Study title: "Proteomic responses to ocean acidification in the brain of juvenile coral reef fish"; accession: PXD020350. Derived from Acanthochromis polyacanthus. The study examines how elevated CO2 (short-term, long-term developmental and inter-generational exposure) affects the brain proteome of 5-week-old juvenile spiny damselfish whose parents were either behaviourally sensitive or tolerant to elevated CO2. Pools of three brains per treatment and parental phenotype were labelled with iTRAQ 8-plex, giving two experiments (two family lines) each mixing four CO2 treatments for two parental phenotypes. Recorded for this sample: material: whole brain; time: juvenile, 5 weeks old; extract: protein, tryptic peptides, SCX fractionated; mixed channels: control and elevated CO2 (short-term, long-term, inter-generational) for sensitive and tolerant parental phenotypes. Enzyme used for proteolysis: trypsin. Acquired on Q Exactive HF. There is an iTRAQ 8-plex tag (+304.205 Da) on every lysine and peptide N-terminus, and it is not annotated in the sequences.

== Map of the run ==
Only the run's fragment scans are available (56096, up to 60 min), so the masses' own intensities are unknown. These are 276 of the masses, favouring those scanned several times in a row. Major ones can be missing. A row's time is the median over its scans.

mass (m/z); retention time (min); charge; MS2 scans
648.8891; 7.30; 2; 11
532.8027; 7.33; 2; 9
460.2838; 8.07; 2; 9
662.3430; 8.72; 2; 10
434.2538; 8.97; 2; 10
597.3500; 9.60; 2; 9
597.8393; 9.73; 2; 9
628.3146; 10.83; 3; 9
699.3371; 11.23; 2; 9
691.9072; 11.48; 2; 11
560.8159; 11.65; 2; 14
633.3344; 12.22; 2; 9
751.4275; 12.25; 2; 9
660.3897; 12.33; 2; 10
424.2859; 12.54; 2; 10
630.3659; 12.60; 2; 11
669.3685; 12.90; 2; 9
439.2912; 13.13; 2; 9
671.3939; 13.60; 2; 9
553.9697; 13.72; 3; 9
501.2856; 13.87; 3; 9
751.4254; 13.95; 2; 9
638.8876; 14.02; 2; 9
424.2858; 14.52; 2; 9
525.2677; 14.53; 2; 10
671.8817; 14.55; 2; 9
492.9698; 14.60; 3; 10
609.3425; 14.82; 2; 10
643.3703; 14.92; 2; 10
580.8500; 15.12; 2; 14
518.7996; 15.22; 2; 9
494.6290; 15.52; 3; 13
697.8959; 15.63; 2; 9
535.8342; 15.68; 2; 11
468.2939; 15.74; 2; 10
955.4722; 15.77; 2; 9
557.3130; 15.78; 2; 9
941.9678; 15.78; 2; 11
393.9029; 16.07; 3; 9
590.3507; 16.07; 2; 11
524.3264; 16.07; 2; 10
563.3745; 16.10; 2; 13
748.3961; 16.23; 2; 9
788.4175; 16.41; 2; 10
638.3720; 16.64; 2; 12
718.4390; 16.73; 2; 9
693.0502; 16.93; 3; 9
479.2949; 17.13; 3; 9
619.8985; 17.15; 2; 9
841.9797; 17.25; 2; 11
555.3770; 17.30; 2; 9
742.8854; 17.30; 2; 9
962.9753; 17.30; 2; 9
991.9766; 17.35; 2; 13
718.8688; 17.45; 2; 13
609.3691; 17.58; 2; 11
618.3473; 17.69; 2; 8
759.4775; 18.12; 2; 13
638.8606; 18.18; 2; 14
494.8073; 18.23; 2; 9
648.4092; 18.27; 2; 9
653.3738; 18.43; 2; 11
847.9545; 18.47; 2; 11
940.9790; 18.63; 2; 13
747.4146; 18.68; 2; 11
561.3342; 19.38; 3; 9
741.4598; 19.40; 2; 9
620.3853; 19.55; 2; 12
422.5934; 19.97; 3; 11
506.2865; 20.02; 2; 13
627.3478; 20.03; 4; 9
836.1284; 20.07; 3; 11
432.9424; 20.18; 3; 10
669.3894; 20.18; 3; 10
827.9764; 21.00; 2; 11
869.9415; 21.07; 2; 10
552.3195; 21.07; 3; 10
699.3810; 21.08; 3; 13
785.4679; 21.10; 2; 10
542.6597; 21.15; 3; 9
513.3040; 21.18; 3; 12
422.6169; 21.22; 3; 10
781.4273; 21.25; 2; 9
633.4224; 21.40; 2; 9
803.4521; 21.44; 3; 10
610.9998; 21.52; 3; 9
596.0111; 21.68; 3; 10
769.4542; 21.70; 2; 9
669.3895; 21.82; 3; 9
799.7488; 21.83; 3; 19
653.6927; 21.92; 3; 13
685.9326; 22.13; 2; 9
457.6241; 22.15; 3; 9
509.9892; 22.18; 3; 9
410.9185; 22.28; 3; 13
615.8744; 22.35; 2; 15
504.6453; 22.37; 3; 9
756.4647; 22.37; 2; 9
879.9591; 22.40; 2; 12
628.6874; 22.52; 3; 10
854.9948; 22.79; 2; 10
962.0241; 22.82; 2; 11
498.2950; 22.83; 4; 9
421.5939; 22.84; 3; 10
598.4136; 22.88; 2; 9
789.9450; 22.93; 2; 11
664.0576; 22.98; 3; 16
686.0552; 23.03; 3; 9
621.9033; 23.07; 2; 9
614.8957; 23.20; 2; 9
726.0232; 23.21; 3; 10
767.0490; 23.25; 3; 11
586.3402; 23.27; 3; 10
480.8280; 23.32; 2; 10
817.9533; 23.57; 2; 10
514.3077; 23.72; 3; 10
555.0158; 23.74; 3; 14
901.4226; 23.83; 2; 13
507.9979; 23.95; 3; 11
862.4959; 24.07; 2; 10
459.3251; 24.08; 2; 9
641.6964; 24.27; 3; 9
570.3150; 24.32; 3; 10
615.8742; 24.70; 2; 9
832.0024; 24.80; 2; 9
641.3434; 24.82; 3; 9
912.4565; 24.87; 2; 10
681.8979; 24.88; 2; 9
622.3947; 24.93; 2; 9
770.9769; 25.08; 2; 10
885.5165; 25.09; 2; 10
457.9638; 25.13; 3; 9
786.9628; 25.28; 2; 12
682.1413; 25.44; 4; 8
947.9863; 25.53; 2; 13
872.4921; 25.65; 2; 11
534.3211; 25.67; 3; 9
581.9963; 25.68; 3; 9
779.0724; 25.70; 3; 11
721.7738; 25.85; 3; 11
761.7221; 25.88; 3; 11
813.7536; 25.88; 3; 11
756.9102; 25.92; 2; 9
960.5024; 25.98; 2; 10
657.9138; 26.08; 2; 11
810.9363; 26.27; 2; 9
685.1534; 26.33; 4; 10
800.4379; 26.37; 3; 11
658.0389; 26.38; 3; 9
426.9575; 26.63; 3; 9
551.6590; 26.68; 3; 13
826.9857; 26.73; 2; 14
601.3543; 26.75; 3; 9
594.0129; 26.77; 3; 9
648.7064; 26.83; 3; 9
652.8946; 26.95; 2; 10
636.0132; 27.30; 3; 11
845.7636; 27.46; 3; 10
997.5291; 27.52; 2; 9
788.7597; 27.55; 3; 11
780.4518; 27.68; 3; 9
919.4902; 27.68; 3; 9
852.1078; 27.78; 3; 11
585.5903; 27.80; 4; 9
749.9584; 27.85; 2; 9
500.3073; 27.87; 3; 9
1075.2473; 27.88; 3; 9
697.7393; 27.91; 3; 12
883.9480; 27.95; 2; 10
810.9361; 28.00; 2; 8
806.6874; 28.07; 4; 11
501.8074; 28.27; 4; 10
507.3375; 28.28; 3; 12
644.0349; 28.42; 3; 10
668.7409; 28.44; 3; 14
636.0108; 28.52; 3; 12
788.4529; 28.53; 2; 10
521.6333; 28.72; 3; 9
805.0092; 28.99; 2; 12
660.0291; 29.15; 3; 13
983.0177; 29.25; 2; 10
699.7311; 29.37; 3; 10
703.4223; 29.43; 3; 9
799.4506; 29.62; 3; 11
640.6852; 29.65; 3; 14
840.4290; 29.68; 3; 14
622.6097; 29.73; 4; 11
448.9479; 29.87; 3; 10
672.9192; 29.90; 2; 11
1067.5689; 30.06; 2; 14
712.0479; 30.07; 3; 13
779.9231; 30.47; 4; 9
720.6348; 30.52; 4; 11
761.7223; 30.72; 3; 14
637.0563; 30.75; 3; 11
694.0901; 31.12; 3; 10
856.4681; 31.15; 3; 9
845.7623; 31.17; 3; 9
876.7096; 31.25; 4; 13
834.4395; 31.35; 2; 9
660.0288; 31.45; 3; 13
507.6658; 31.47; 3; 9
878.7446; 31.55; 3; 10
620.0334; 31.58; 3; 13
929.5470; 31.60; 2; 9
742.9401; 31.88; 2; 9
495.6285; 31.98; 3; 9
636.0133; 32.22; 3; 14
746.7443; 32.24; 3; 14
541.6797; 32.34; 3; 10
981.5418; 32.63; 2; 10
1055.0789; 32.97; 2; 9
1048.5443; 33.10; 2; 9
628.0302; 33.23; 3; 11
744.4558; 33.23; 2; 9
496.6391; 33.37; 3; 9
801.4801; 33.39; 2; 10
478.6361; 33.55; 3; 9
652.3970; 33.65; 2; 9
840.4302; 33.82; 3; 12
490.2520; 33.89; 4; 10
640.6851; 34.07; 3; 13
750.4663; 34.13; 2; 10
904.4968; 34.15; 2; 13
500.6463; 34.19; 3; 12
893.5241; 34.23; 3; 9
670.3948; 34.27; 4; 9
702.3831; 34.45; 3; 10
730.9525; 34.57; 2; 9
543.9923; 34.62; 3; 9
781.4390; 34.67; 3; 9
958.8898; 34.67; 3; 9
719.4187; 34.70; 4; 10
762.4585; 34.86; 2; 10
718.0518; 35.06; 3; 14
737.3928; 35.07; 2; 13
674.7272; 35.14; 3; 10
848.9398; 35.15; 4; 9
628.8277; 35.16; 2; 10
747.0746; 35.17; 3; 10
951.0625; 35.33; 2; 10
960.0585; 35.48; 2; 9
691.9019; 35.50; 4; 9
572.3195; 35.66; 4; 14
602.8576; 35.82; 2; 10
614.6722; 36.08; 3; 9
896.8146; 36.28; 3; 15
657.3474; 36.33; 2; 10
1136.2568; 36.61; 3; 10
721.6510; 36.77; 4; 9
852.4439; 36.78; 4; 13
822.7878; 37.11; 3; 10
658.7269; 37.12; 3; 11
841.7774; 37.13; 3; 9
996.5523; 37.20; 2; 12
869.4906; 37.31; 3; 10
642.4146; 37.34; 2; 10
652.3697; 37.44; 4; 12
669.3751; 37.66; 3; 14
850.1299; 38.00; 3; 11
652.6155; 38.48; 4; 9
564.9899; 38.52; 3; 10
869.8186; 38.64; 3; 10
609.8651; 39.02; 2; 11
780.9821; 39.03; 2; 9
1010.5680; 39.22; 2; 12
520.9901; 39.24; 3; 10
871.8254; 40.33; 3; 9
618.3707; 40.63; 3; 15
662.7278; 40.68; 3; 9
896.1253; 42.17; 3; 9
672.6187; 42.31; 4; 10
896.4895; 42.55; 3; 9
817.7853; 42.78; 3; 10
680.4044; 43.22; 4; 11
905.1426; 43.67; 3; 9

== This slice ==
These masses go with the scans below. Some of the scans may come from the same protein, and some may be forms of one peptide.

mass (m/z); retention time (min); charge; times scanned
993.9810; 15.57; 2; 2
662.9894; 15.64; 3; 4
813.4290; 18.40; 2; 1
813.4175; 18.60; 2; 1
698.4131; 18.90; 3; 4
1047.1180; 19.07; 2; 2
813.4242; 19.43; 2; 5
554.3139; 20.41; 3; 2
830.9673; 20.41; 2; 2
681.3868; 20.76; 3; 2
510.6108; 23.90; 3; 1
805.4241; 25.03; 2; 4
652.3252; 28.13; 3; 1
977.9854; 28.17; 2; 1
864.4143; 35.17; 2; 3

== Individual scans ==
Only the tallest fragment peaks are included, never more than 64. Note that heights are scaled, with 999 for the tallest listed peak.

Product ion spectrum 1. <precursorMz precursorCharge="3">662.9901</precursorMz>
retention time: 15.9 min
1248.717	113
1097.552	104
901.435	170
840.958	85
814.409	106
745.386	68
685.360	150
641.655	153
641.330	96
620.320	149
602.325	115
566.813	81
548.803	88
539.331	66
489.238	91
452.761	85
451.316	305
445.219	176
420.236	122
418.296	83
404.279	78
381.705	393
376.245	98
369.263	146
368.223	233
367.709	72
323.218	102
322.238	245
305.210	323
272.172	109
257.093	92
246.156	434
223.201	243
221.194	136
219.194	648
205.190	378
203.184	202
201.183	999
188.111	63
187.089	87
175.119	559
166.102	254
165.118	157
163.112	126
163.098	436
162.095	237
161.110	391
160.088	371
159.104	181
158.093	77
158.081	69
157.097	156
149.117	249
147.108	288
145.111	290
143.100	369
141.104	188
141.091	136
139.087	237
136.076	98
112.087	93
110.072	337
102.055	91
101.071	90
Matched peaks: 175.119 -> y1; 246.156 -> y2; 489.238 -> y4; 602.325 -> y5; 376.245 -> b1; 381.705 -> b4²⁺; 158.093 -> y1-NH3; 685.360 -> y6-CH4SO; 814.409 -> y7-CH4SO; 901.435 -> y8-CH4SO; 641.655 -> precursor-CH4SO³⁺; 102.055 -> immonium E; 112.087 -> immonium R-NH3; 305.210 -> whole tag
Hits:
1. ARDDM(+15.99)ISEM(+15.99)LNEAR	strong
Protein: ATPase H+ transporting V1 subunit E1b (A0A3Q1FGR3)

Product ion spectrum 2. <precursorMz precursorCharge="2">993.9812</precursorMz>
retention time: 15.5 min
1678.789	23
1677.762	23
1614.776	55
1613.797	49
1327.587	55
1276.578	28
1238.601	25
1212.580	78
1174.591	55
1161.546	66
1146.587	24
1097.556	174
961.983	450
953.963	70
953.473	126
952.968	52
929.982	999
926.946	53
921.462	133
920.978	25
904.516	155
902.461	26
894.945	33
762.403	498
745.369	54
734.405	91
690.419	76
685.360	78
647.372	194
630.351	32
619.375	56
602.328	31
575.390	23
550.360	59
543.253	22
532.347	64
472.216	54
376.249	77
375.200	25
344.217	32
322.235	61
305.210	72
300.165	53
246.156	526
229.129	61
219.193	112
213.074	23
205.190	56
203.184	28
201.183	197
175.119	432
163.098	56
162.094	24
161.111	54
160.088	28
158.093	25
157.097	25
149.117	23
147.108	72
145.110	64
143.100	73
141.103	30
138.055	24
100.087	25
Same neutral mass as scan 1, at another charge and at about the same time. The peaks in common include that scan's b1, y1, y2 and y5.
Matched peaks: 175.119 -> y1; 246.156 -> y2; 375.200 -> y3; 602.328 -> y5; 376.249 -> b1; 532.347 -> b2; 647.372 -> b3; 762.403 -> b4; 1238.601 -> b8; 158.093 -> y1-NH3; 229.129 -> y2-NH3; 472.216 -> y4-NH3; 685.360 -> y6-CH4SO; 1276.578 -> y11-CH4SO; 630.351 -> b3-NH3; 745.369 -> b4-NH3; 619.375 -> a3; 734.405 -> a4; 961.983 -> precursor-CH4SO²⁺; 305.210 -> whole tag
Hits:
1. ARDDM(+15.99)ISEM(+15.99)LNEAR	very strong
Protein: ATPase H+ transporting V1 subunit E1b (A0A3Q1FGR3)

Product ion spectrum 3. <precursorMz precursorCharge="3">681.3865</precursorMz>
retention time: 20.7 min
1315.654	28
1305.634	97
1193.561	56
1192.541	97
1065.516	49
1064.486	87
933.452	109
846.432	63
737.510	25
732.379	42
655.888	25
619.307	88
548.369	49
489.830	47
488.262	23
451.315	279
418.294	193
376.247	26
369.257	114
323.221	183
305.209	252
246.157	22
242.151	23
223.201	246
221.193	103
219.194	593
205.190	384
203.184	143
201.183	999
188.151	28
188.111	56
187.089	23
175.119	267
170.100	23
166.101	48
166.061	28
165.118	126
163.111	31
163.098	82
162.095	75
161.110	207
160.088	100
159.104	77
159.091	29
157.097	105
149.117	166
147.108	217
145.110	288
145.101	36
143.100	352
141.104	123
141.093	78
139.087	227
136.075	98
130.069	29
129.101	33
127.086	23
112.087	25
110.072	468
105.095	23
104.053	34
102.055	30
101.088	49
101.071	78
Matched peaks: 175.119 -> y1; 246.157 -> y2; 488.262 -> y4; 619.307 -> y5; 732.379 -> y6; 846.432 -> y7; 933.452 -> y8; 1064.486 -> y9; 1192.541 -> y10; 1305.634 -> y11; 737.510 -> b1; 369.257 -> b1²⁺; 489.830 -> b3²⁺; 655.888 -> b6²⁺; 101.071 -> immonium Q; 104.053 -> immonium M; 112.087 -> immonium R-NH3; 305.209 -> whole tag
Hits:
1. KIQMSNLMNQAR	strong
Protein: ATPase H+ transporting V1 subunit E1b (A0A3Q1FGR3)

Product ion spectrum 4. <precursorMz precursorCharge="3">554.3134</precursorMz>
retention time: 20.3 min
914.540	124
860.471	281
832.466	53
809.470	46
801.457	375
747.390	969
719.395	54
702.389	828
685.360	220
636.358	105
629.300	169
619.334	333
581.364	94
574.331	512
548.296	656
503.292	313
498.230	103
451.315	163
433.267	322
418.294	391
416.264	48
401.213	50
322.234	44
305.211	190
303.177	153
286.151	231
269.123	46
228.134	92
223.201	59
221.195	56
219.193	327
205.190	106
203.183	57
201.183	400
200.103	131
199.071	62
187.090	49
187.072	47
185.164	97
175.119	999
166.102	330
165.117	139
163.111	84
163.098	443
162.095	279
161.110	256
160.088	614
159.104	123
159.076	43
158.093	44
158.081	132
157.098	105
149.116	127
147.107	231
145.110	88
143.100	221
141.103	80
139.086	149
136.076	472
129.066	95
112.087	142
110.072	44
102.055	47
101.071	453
Matched peaks: 175.119 -> y1; 303.177 -> y2; 416.264 -> y3; 503.292 -> y4; 574.331 -> y5; 702.389 -> y6; 801.457 -> y7; 914.540 -> y8; 433.267 -> b1; 548.296 -> b2; 619.334 -> b3; 747.390 -> b4; 860.471 -> b5; 158.093 -> y1-NH3; 286.151 -> y2-NH3; 685.360 -> y6-NH3; 719.395 -> a4; 159.076 -> internal AS; 187.072 -> internal DA; 200.103 -> internal AQ; 228.134 -> internal VQ; 101.071 -> immonium Q; 112.087 -> immonium R-NH3; 305.211 -> whole tag
Hits:
1. QDAQLVQASIQR	very strong
Protein: ATPase H+ transporting V1 subunit E1b (A0A3Q1FGR3)

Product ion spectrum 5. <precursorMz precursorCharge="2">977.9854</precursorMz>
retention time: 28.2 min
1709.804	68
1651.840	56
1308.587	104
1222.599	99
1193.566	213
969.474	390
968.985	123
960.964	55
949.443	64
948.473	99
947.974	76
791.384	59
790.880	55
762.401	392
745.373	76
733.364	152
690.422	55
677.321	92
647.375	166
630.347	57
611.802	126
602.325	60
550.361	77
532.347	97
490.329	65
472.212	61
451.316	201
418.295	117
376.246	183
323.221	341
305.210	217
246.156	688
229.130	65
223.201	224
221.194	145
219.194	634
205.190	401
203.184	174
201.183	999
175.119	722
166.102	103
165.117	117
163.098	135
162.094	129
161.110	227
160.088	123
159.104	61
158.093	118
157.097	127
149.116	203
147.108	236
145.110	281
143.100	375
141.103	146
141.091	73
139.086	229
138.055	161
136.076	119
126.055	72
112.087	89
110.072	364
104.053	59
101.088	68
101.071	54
Against scan 2, this peptide measures about 31.99 Da lighter. The peaks in common include that scan's b1, b2, b3, b4, y1, y2 and y5.
Matched peaks: 175.119 -> y1; 246.156 -> y2; 602.325 -> y5; 733.364 -> y6; 949.443 -> y8; 1193.566 -> y10; 1308.587 -> y11; 376.246 -> b1; 532.347 -> b2; 647.375 -> b3; 762.401 -> b4; 1222.599 -> b8; 611.802 -> b8²⁺; 677.321 -> b9²⁺; 790.880 -> b11²⁺; 1709.804 -> b12; 158.093 -> y1-NH3; 229.130 -> y2-NH3; 472.212 -> y4-NH3; 630.347 -> b3-NH3; 745.373 -> b4-NH3; 968.985 -> precursor-H2O²⁺; 969.474 -> precursor-NH3²⁺; 104.053 -> immonium M; 112.087 -> immonium R-NH3; 305.210 -> whole tag; 791.384 -> b11²⁺ 13C
Hits:
1. ARDDMISEMLNEAR	very strong
Protein: ATPase H+ transporting V1 subunit E1b (A0A3Q1FGR3)

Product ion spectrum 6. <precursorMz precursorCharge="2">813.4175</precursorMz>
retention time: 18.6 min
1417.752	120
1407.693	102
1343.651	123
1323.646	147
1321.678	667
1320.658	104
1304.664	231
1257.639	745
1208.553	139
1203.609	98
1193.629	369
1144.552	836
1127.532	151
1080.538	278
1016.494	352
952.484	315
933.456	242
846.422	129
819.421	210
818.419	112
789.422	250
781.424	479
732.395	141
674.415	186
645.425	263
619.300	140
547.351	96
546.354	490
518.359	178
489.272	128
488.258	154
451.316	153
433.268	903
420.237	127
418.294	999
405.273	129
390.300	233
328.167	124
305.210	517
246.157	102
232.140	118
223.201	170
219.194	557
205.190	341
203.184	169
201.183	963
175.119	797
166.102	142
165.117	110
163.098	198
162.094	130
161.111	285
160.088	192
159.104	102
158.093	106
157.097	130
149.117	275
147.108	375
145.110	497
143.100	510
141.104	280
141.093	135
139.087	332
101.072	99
Against scan 3, this peptide measures about 416.32 Da lighter. Shared peaks include scan 3's y1, y2, y4, y5, y7 and y8.
Matched peaks: 175.119 -> y1; 246.157 -> y2; 488.258 -> y4; 619.300 -> y5; 846.422 -> y7; 933.456 -> y8; 1208.553 -> y10; 418.294 -> b1; 546.354 -> b2; 158.093 -> y1-NH3; 1016.494 -> y9-CH4SO; 1144.552 -> y10-CH4SO; 390.300 -> a1; 518.359 -> a2; 781.424 -> precursor-CH4SO²⁺; 101.072 -> immonium Q; 305.210 -> whole tag
Hits:
1. IQM(+15.99)SNLMNQAR	strong
Protein: ATPase H+ transporting V1 subunit E1b (A0A3Q1FGR3)
Probably co-isolated: QLQYGGSVGTVGR, 2+, precursor 813.45. Ions: 232.140 -> y2; 674.415 -> b3; 789.422 -> y9; 952.484 -> y10; 1080.538 -> y11; 1193.629 -> y12

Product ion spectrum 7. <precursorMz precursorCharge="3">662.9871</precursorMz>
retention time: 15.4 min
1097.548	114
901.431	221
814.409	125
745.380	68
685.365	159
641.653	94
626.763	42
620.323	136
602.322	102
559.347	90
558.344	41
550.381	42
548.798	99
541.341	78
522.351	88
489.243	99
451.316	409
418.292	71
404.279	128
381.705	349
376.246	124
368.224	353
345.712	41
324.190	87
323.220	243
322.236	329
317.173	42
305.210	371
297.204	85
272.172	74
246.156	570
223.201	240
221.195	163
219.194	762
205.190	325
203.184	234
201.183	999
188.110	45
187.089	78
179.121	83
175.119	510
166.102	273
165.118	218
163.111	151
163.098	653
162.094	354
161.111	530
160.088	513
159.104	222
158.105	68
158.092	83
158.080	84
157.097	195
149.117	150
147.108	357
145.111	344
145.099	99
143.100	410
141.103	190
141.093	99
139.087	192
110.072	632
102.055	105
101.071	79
Same neutral mass as scan 2, at another charge and at about the same time. The peaks in common include scan 2's b1, y1, y2 and y5.
Matched peaks: 175.119 -> y1; 246.156 -> y2; 489.243 -> y4; 602.322 -> y5; 376.246 -> b1; 324.190 -> b3²⁺; 381.705 -> b4²⁺; 158.092 -> y1-NH3; 685.365 -> y6-CH4SO; 901.431 -> y8-CH4SO; 745.380 -> b4-NH3; 641.653 -> precursor-CH4SO³⁺; 102.055 -> immonium E; 305.210 -> whole tag
Hits:
1. ARDDM(+15.99)ISEM(+15.99)LNEAR	strong
Protein: ATPase H+ transporting V1 subunit E1b (A0A3Q1FGR3)

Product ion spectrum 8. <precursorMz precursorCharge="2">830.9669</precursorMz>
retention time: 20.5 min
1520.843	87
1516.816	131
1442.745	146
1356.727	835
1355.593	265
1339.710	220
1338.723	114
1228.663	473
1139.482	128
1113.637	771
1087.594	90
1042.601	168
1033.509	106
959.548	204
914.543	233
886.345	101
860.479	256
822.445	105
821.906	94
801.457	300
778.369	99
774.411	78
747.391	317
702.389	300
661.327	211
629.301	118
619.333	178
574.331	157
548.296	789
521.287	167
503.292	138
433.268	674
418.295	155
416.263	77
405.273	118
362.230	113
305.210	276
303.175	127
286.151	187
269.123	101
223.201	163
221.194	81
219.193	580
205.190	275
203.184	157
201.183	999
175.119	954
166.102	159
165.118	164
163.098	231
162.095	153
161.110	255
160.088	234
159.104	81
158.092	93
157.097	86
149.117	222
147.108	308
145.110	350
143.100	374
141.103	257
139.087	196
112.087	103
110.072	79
The same neutral mass as scan 4, in a different charge state and at about the same time. Recurring here: scan 4's y1, y2, y3, y4, y5, y6, y7 and y8.
Matched peaks: 175.119 -> y1; 303.175 -> y2; 416.263 -> y3; 503.292 -> y4; 574.331 -> y5; 702.389 -> y6; 801.457 -> y7; 914.543 -> y8; 1042.601 -> y9; 1113.637 -> y10; 1228.663 -> y11; 433.268 -> b1; 548.296 -> b2; 619.333 -> b3; 747.391 -> b4; 860.479 -> b5; 959.548 -> b6; 1087.594 -> b7; 158.092 -> y1-NH3; 286.151 -> y2-NH3; 405.273 -> a1; 822.445 -> precursor-NH3²⁺; 112.087 -> immonium R-NH3; 305.210 -> whole tag
Hits:
1. QDAQLVQASIQR	very strong
Protein: ATPase H+ transporting V1 subunit E1b (A0A3Q1FGR3)

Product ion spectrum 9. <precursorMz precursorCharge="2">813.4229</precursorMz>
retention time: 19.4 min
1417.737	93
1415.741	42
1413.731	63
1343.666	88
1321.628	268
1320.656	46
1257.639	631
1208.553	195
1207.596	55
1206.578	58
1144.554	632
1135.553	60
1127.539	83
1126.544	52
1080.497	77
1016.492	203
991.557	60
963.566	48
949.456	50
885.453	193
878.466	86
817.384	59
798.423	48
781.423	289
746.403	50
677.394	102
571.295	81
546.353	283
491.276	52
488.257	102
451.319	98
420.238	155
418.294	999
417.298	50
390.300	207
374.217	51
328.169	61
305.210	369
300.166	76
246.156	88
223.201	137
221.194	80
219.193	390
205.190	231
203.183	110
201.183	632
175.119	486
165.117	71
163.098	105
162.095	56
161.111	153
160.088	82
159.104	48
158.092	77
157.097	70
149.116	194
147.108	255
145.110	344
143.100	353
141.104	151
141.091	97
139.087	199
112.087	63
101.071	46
The same precursor as scan 6. A modification may sit on another residue here, which would move the fragments between the two sites. The peaks in common include that scan's b1, b2, y1, y2, y4 and y10.
Matched peaks: 175.119 -> y1; 246.156 -> y2; 374.217 -> y3; 488.257 -> y4; 949.456 -> y8; 1080.497 -> y9; 1208.553 -> y10; 418.294 -> b1; 546.353 -> b2; 677.394 -> b3; 878.466 -> b5; 991.557 -> b6; 158.092 -> y1-NH3; 571.295 -> y5-CH4SO; 798.423 -> y7-CH4SO; 885.453 -> y8-CH4SO; 1016.492 -> y9-CH4SO; 1144.554 -> y10-CH4SO; 746.403 -> b4-H2O; 390.300 -> a1; 963.566 -> a6; 781.423 -> precursor-CH4SO²⁺; 101.071 -> immonium Q; 112.087 -> immonium R-NH3
Hits:
1. IQMSNLM(+15.99)NQAR	very strong
Protein: ATPase H+ transporting V1 subunit E1b (A0A3Q1FGR3)

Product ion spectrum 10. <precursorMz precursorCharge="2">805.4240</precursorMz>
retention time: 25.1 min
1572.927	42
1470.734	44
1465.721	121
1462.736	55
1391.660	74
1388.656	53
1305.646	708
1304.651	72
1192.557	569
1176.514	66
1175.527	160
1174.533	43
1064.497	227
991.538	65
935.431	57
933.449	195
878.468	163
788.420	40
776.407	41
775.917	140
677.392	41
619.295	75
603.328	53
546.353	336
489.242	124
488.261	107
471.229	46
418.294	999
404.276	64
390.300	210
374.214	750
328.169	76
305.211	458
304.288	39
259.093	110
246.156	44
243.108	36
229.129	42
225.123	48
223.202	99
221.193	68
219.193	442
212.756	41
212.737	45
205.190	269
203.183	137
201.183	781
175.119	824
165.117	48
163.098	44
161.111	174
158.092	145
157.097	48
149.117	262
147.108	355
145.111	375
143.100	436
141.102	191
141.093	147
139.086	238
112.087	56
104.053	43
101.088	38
Relative to scan 6, this peptide measures about 15.99 Da lighter. Shared peaks include that scan's b1, b2, y1, y2, y4, y5 and y8. Moved by the same mass: that scan's y10 to 1192.557.
Matched peaks: 175.119 -> y1; 246.156 -> y2; 374.214 -> y3; 488.261 -> y4; 619.295 -> y5; 933.449 -> y8; 1064.497 -> y9; 1192.557 -> y10; 418.294 -> b1; 546.353 -> b2; 677.392 -> b3; 878.468 -> b5; 991.538 -> b6; 158.092 -> y1-NH3; 229.129 -> y2-NH3; 471.229 -> y4-NH3; 1174.533 -> y10-H2O; 1175.527 -> y10-NH3; 390.300 -> a1; 243.108 -> internal NQ; 104.053 -> immonium M; 112.087 -> immonium R-NH3; 305.211 -> whole tag
Hits:
1. IQMSNLMNQAR	very strong
Protein: ATPase H+ transporting V1 subunit E1b (A0A3Q1FGR3)

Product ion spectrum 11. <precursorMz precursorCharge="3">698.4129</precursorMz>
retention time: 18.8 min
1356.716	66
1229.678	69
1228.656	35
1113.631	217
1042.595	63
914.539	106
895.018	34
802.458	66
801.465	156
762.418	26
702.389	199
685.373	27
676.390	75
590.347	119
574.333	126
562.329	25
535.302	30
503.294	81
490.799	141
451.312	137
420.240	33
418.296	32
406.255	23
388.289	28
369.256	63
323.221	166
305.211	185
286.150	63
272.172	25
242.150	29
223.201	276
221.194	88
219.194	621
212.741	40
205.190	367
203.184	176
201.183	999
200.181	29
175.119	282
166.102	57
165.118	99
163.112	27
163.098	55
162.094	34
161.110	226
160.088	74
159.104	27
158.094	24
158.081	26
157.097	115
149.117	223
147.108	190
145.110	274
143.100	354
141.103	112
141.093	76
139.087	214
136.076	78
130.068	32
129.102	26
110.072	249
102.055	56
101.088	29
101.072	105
Against scan 8, this peptide measures about 432.30 Da heavier. Shared peaks include that scan's y4, y5, y6, y7, y8, y9, y10 and y11.
Matched peaks: 175.119 -> y1; 503.294 -> y4; 574.333 -> y5; 702.389 -> y6; 801.465 -> y7; 914.539 -> y8; 1042.595 -> y9; 1113.631 -> y10; 1228.656 -> y11; 1356.716 -> y12; 369.256 -> b1²⁺; 490.799 -> b3²⁺; 590.347 -> b5²⁺; 158.094 -> y1-NH3; 286.150 -> y2-NH3; 101.072 -> immonium Q; 305.211 -> whole tag
Hits:
1. KQDAQLVQASIQR	very strong
Protein: ATPase H+ transporting V1 subunit E1b (A0A3Q1FGR3)

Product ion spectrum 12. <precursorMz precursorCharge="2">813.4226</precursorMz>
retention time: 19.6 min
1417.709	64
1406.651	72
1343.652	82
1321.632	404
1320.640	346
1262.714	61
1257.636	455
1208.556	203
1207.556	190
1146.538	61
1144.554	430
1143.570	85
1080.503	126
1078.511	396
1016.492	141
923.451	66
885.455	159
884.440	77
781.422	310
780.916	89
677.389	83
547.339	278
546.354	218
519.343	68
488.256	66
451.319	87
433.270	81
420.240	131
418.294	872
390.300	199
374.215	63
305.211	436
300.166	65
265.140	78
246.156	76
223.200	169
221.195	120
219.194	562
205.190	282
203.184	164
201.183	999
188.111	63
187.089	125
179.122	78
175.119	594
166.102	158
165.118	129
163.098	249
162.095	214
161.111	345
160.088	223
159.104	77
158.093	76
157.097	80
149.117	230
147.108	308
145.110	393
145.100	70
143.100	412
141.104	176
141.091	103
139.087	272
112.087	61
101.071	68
The same precursor as scan 9 and at about the same time. Recurring here: that scan's b2, b3, y1, y2, y3, y4, y9 and y10.
Matched peaks: 175.119 -> y1; 246.156 -> y2; 374.215 -> y3; 488.256 -> y4; 1080.503 -> y9; 1208.556 -> y10; 418.294 -> b1; 546.354 -> b2; 677.389 -> b3; 158.093 -> y1-NH3; 885.455 -> y8-CH4SO; 1016.492 -> y9-CH4SO; 1144.554 -> y10-CH4SO; 390.300 -> a1; 781.422 -> precursor-CH4SO²⁺; 101.071 -> immonium Q; 112.087 -> immonium R-NH3; 305.211 -> whole tag
Hits:
1. IQMSNLM(+15.99)NQAR	strong
2. IQM(+15.99)SNLMNQAR	very weak
Too few site-determining ions to place the modification firmly.
Protein: ATPase H+ transporting V1 subunit E1b (A0A3Q1FGR3)

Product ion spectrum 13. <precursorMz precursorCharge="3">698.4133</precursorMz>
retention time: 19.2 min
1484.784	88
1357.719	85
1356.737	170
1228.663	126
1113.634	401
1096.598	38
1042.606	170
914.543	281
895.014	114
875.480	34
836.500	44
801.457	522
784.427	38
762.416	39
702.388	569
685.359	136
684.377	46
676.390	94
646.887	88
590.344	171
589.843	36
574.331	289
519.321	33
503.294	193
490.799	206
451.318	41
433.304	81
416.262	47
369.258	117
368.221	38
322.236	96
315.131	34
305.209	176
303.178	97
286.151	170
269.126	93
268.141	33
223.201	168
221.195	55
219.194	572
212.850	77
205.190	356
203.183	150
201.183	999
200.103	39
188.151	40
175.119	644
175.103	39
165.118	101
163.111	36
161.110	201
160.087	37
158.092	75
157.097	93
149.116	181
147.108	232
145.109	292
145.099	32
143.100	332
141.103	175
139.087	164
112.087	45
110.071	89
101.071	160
The same precursor as scan 11 and at about the same time. Recurring here: scan 11's y5, y6, y7, y8, y9, y10, y11 and y12.
Matched peaks: 175.119 -> y1; 303.178 -> y2; 416.262 -> y3; 503.294 -> y4; 574.331 -> y5; 702.388 -> y6; 801.457 -> y7; 914.543 -> y8; 1042.606 -> y9; 1113.634 -> y10; 1228.663 -> y11; 1356.737 -> y12; 369.258 -> b1²⁺; 490.799 -> b3²⁺; 590.344 -> b5²⁺; 646.887 -> b6²⁺; 158.092 -> y1-NH3; 286.151 -> y2-NH3; 684.377 -> y6-H2O; 685.359 -> y6-NH3; 784.427 -> y7-NH3; 1096.598 -> y10-NH3; 200.103 -> internal AQ; 315.131 -> internal QDA; 101.071 -> immonium Q; 112.087 -> immonium R-NH3
Hits:
1. KQDAQLVQASIQR	very strong
Protein: ATPase H+ transporting V1 subunit E1b (A0A3Q1FGR3)

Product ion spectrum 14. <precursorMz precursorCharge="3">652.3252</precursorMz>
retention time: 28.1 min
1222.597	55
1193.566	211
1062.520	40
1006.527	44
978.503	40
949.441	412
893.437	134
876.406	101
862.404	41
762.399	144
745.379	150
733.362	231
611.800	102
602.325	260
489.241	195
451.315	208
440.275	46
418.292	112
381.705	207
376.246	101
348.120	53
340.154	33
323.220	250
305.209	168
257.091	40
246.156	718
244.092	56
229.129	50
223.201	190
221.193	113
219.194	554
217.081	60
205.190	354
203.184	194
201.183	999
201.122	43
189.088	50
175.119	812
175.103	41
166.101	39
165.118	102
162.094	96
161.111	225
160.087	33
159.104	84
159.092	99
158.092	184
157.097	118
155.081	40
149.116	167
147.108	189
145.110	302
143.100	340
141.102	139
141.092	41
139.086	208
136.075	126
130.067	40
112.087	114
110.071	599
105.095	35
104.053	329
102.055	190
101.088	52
The same neutral mass as scan 5, at another charge and at about the same time. The peaks in common include scan 5's b8, b8²⁺, y1, y2, y5, y6, y8 and y10.
Matched peaks: 175.119 -> y1; 246.156 -> y2; 489.241 -> y4; 602.325 -> y5; 733.362 -> y6; 862.404 -> y7; 949.441 -> y8; 1062.520 -> y9; 1193.566 -> y10; 376.246 -> b1; 762.399 -> b4; 381.705 -> b4²⁺; 893.437 -> b5; 1006.527 -> b6; 1222.597 -> b8; 611.800 -> b8²⁺; 158.092 -> y1-NH3; 229.129 -> y2-NH3; 745.379 -> b4-NH3; 876.406 -> b5-NH3; 348.120 -> internal SEM; 102.055 -> immonium E; 104.053 -> immonium M; 112.087 -> immonium R-NH3; 305.209 -> whole tag
Hits:
1. ARDDMISEMLNEAR	very strong
Protein: ATPase H+ transporting V1 subunit E1b (A0A3Q1FGR3)

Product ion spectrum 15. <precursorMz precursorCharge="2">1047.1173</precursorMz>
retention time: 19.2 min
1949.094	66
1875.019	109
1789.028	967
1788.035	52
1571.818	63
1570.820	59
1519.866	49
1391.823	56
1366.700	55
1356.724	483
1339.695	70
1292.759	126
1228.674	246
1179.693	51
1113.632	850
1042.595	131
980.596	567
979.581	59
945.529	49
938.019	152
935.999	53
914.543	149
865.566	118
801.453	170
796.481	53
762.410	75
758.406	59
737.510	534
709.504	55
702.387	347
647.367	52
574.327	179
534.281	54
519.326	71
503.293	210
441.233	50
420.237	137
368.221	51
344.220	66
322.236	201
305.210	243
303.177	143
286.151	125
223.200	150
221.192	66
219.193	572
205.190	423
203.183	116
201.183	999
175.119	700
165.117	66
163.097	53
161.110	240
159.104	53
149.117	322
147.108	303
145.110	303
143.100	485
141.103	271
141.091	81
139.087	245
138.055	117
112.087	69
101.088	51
Same neutral mass as scan 13, in a different charge state and at about the same time. Recurring here: scan 13's y5, y6, y7, y8, y9, y10, y11 and y12.
Matched peaks: 175.119 -> y1; 303.177 -> y2; 503.293 -> y4; 574.327 -> y5; 702.387 -> y6; 801.453 -> y7; 914.543 -> y8; 1042.595 -> y9; 1113.632 -> y10; 1228.674 -> y11; 1356.724 -> y12; 737.510 -> b1; 865.566 -> b2; 980.596 -> b3; 1179.693 -> b5; 1292.759 -> b6; 1391.823 -> b7; 286.151 -> y2-NH3; 1339.695 -> y12-NH3; 709.504 -> a1; 112.087 -> immonium R-NH3; 305.210 -> whole tag
Hits:
1. KQDAQLVQASIQR	very strong
Protein: ATPase H+ transporting V1 subunit E1b (A0A3Q1FGR3)

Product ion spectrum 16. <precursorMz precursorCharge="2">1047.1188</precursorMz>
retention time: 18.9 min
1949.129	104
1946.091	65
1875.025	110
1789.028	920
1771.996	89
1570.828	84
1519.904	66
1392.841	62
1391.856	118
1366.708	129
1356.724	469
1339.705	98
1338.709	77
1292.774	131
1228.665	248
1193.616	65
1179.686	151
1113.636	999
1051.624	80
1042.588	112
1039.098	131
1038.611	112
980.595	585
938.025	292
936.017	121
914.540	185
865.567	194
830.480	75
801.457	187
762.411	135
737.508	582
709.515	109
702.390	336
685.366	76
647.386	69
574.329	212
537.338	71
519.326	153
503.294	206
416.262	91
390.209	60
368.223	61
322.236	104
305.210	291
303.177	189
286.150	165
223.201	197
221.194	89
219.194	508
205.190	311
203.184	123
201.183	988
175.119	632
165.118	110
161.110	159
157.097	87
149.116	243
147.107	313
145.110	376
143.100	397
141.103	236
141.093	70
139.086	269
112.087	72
Same precursor as scan 15 and at about the same time. Recurring here: scan 15's y5, y6, y7, y8, y9, y10, y11 and y12.
Matched peaks: 175.119 -> y1; 303.177 -> y2; 416.262 -> y3; 503.294 -> y4; 574.329 -> y5; 702.390 -> y6; 801.457 -> y7; 914.540 -> y8; 1042.588 -> y9; 1113.636 -> y10; 1228.665 -> y11; 1356.724 -> y12; 737.508 -> b1; 865.567 -> b2; 980.595 -> b3; 1051.624 -> b4; 1179.686 -> b5; 1292.774 -> b6; 1391.856 -> b7; 1519.904 -> b8; 286.150 -> y2-NH3; 685.366 -> y6-NH3; 1338.709 -> y12-H2O; 1339.705 -> y12-NH3; 830.480 -> b10-H2O²⁺; 709.515 -> a1; 1038.611 -> precursor-NH3²⁺; 112.087 -> immonium R-NH3; 305.210 -> whole tag
Hits:
1. KQDAQLVQASIQR	very strong
Protein: ATPase H+ transporting V1 subunit E1b (A0A3Q1FGR3)

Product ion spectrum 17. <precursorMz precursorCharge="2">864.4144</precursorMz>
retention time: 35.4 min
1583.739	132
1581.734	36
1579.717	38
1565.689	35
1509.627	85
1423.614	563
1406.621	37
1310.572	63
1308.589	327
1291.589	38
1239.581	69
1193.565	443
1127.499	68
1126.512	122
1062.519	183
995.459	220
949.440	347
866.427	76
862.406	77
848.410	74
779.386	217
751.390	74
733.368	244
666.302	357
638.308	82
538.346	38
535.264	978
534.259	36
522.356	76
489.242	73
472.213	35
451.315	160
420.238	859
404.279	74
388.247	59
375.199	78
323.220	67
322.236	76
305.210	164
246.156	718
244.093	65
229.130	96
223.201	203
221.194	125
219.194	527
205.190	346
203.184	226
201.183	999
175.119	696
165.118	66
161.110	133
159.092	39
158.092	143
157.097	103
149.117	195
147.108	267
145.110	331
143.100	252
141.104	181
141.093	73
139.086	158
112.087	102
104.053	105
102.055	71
Against scan 14, this peptide measures about 227.14 Da lighter. The peaks in common include scan 14's y1, y2, y4, y6, y7, y8, y9 and y10. Shifted by that mass: scan 14's b4 to 535.264 (b2 here), b5 to 666.302 (b3 here), b6 to 779.386 (b4 here), b8 to 995.459 (b6 here).
Matched peaks: 175.119 -> y1; 246.156 -> y2; 375.199 -> y3; 489.242 -> y4; 733.368 -> y6; 862.406 -> y7; 949.440 -> y8; 1062.519 -> y9; 1193.565 -> y10; 1308.589 -> y11; 420.238 -> b1; 535.264 -> b2; 666.302 -> b3; 779.386 -> b4; 866.427 -> b5; 995.459 -> b6; 1126.512 -> b7; 1239.581 -> b8; 158.092 -> y1-NH3; 229.130 -> y2-NH3; 472.213 -> y4-NH3; 1291.589 -> y11-NH3; 848.410 -> b5-H2O; 638.308 -> a3; 751.390 -> a4; 244.093 -> internal NE; 102.055 -> immonium E; 104.053 -> immonium M; 112.087 -> immonium R-NH3; 305.210 -> whole tag
Hits:
1. DDMISEMLNEAR	very strong
Protein: ATPase H+ transporting V1 subunit E1b (A0A3Q1FGR3)

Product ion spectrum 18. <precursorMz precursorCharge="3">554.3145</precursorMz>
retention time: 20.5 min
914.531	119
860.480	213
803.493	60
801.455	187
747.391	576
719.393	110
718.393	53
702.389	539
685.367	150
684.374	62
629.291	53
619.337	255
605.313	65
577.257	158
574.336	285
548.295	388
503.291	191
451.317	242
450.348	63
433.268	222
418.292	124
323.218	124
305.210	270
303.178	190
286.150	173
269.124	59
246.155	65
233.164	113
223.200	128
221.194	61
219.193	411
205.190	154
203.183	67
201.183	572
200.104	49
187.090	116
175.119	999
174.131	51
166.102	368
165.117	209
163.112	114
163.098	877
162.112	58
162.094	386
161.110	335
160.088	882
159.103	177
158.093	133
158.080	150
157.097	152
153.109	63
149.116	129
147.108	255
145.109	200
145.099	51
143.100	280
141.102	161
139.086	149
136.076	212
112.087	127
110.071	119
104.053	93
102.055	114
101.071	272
Same neutral mass as scan 8, at another charge and at about the same time. The peaks in common include that scan's b5, y1, y2, y4, y5, y6, y7 and y8.
Matched peaks: 175.119 -> y1; 303.178 -> y2; 503.291 -> y4; 574.336 -> y5; 702.389 -> y6; 801.455 -> y7; 914.531 -> y8; 433.268 -> b1; 548.295 -> b2; 619.337 -> b3; 747.391 -> b4; 860.480 -> b5; 158.093 -> y1-NH3; 286.150 -> y2-NH3; 684.374 -> y6-H2O; 685.367 -> y6-NH3; 719.393 -> a4; 101.071 -> immonium Q; 112.087 -> immonium R-NH3; 305.210 -> whole tag
Hits:
1. QDAQLVQASIQR	very strong
Protein: ATPase H+ transporting V1 subunit E1b (A0A3Q1FGR3)

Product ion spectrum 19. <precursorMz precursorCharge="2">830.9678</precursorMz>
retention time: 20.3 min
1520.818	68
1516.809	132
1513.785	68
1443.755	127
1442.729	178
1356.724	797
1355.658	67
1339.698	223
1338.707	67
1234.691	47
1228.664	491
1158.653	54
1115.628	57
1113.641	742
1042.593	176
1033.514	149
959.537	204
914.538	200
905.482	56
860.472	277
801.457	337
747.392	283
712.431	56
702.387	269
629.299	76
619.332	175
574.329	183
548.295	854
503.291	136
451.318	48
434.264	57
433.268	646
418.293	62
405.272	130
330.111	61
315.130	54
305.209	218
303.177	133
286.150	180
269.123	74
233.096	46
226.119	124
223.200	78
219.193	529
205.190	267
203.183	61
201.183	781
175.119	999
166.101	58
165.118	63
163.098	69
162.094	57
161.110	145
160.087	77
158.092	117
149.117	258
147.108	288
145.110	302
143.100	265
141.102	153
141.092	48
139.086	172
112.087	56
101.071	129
The same neutral mass as scan 18, at another charge and at about the same time. The peaks in common include that scan's b5, y1, y2, y4, y5, y6, y7 and y8.
Matched peaks: 175.119 -> y1; 303.177 -> y2; 503.291 -> y4; 574.329 -> y5; 702.387 -> y6; 801.457 -> y7; 914.538 -> y8; 1042.593 -> y9; 1113.641 -> y10; 1228.664 -> y11; 433.268 -> b1; 548.295 -> b2; 619.332 -> b3; 747.392 -> b4; 860.472 -> b5; 959.537 -> b6; 1158.653 -> b8; 158.092 -> y1-NH3; 286.150 -> y2-NH3; 405.272 -> a1; 315.130 -> internal DAQ; 101.071 -> immonium Q; 112.087 -> immonium R-NH3; 305.209 -> whole tag
Hits:
1. QDAQLVQASIQR	very strong
Protein: ATPase H+ transporting V1 subunit E1b (A0A3Q1FGR3)

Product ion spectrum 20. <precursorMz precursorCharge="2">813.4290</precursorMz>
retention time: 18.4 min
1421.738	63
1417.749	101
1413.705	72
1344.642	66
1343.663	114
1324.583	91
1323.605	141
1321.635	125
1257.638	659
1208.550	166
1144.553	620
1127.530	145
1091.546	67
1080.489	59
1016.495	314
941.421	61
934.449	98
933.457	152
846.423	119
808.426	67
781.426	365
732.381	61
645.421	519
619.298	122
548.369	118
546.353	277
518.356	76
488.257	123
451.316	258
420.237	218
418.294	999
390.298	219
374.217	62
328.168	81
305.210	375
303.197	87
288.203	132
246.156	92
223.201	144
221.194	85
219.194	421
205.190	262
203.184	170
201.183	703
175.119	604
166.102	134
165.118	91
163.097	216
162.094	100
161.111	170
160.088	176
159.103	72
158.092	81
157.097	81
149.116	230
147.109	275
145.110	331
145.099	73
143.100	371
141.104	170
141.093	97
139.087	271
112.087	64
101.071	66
Same precursor as scan 9. A modification may sit on another residue here, which would move the fragments between the two sites. Recurring here: scan 9's b1, b2, y1, y2, y3, y4, y9 and y10.
Matched peaks: 175.119 -> y1; 246.156 -> y2; 374.217 -> y3; 488.257 -> y4; 619.298 -> y5; 732.381 -> y6; 846.423 -> y7; 933.457 -> y8; 1080.489 -> y9; 1208.550 -> y10; 418.294 -> b1; 546.353 -> b2; 158.092 -> y1-NH3; 1016.495 -> y9-CH4SO; 1144.553 -> y10-CH4SO; 390.298 -> a1; 518.356 -> a2; 781.426 -> precursor-CH4SO²⁺; 101.071 -> immonium Q; 112.087 -> immonium R-NH3; 305.210 -> whole tag
Hits:
1. IQM(+15.99)SNLMNQAR	strong
Protein: ATPase H+ transporting V1 subunit E1b (A0A3Q1FGR3)

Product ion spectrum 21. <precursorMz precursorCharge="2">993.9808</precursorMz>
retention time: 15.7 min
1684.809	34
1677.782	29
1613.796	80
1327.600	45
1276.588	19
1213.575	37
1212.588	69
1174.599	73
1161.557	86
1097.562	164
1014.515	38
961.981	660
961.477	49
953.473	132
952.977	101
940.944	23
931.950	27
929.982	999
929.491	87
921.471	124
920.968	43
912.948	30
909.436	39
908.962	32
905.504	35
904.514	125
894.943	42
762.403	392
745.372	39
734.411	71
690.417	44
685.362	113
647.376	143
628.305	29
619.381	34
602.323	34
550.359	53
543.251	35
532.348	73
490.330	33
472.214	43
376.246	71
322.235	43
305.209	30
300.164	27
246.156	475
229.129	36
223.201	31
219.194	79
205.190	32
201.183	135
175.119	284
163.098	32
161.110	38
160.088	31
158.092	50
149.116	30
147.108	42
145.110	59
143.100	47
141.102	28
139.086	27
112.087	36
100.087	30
Same precursor as scan 2 and at about the same time. Shared peaks include that scan's b1, b2, b3, b4, y1, y2 and y5.
Matched peaks: 175.119 -> y1; 246.156 -> y2; 602.323 -> y5; 376.246 -> b1; 532.348 -> b2; 647.376 -> b3; 762.403 -> b4; 909.436 -> b5; 158.092 -> y1-NH3; 229.129 -> y2-NH3; 472.214 -> y4-NH3; 685.362 -> y6-CH4SO; 1014.515 -> y9-CH4SO; 1161.557 -> y10-CH4SO; 1276.588 -> y11-CH4SO; 745.372 -> b4-NH3; 1174.599 -> b8-CH4SO; 619.381 -> a3; 734.411 -> a4; 961.981 -> precursor-CH4SO²⁺; 112.087 -> immonium R-NH3; 305.209 -> whole tag
Hits:
1. ARDDM(+15.99)ISEM(+15.99)LNEAR	very strong
Protein: ATPase H+ transporting V1 subunit E1b (A0A3Q1FGR3)

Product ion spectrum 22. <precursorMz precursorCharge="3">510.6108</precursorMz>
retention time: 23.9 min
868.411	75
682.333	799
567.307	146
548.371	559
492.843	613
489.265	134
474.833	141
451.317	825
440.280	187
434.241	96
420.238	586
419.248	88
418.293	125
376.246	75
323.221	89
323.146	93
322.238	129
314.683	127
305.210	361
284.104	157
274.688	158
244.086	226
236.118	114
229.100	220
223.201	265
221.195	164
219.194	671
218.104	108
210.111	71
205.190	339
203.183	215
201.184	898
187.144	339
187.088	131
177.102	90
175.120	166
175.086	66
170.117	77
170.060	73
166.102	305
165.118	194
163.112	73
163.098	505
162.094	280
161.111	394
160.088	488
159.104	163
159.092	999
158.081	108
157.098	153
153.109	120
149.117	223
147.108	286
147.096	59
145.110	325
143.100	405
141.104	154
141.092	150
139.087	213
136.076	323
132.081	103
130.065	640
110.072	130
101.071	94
Matched peaks: 451.317 -> y1; 548.371 -> y2; 274.688 -> y2²⁺; 420.238 -> b1; 567.307 -> b2; 682.333 -> b3; 868.411 -> b4; 159.092 -> immonium W; 305.210 -> whole tag
Hits:
1. DFDWNPK	very strong
Protein: YTH domain-containing family protein (A0A3Q1F6U8)

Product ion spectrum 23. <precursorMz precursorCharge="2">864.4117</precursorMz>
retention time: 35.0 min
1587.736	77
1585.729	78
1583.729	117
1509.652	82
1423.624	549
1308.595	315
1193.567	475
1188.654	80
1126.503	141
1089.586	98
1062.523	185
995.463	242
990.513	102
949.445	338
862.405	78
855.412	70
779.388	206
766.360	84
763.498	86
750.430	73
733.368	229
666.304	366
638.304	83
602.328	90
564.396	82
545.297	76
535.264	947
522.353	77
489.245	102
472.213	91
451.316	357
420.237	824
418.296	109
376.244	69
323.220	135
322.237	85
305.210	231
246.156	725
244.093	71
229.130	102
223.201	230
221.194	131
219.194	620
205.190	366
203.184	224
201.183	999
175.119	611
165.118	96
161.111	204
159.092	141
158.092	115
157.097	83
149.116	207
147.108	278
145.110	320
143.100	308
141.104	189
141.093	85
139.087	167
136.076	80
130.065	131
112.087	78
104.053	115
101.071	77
The same precursor as scan 17 and at about the same time. Shared peaks include scan 17's y2, y4, y6, y7, y8, y9, y10 and y11.
Matched peaks: 175.119 -> y1; 246.156 -> y2; 489.245 -> y4; 602.328 -> y5; 733.368 -> y6; 862.405 -> y7; 949.445 -> y8; 1062.523 -> y9; 1193.567 -> y10; 1308.595 -> y11; 420.237 -> b1; 535.264 -> b2; 666.304 -> b3; 779.388 -> b4; 995.463 -> b6; 1126.503 -> b7; 158.092 -> y1-NH3; 229.130 -> y2-NH3; 472.213 -> y4-NH3; 638.304 -> a3; 855.412 -> precursor-H2O²⁺; 244.093 -> internal NE; 104.053 -> immonium M; 112.087 -> immonium R-NH3; 305.210 -> whole tag
Hits:
1. DDMISEMLNEAR	very strong
Protein: ATPase H+ transporting V1 subunit E1b (A0A3Q1FGR3)

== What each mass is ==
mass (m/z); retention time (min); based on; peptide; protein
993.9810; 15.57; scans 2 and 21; ARDDM(+15.99)ISEM(+15.99)LNEAR; ATPase H+ transporting V1 subunit E1b (A0A3Q1FGR3)
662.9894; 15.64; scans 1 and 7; ARDDM(+15.99)ISEM(+15.99)LNEAR; ATPase H+ transporting V1 subunit E1b (A0A3Q1FGR3)
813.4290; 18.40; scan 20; IQM(+15.99)SNLMNQAR; ATPase H+ transporting V1 subunit E1b (A0A3Q1FGR3)
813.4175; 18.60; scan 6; IQM(+15.99)SNLMNQAR; ATPase H+ transporting V1 subunit E1b (A0A3Q1FGR3)
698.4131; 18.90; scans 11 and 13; KQDAQLVQASIQR; ATPase H+ transporting V1 subunit E1b (A0A3Q1FGR3)
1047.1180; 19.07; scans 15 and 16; KQDAQLVQASIQR; ATPase H+ transporting V1 subunit E1b (A0A3Q1FGR3)
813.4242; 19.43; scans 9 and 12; IQMSNLM(+15.99)NQAR; ATPase H+ transporting V1 subunit E1b (A0A3Q1FGR3)
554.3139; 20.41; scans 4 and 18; QDAQLVQASIQR; ATPase H+ transporting V1 subunit E1b (A0A3Q1FGR3)
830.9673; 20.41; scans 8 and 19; QDAQLVQASIQR; ATPase H+ transporting V1 subunit E1b (A0A3Q1FGR3)
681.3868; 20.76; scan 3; KIQMSNLMNQAR; ATPase H+ transporting V1 subunit E1b (A0A3Q1FGR3)
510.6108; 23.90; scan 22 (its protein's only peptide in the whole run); DFDWNPK; YTH domain-containing family protein (A0A3Q1F6U8) (rests on one peptide)
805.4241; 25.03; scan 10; IQMSNLMNQAR; ATPase H+ transporting V1 subunit E1b (A0A3Q1FGR3)
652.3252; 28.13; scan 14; ARDDMISEMLNEAR; ATPase H+ transporting V1 subunit E1b (A0A3Q1FGR3)
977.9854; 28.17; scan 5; ARDDMISEMLNEAR; ATPase H+ transporting V1 subunit E1b (A0A3Q1FGR3)
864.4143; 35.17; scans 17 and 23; DDMISEMLNEAR; ATPase H+ transporting V1 subunit E1b (A0A3Q1FGR3)

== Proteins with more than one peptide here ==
- Scans 1, 2, 3, 4, 5, 6, 7, 8, 9, 10, 11, 12, 13, 14, 15, 16, 17, 18, 19, 20, 21 and 23: 6 peptides of ATPase H+ transporting V1 subunit E1b (A0A3Q1FGR3). These scans cover residues 69-80, 86-99 and 138-150 of its 206 residues.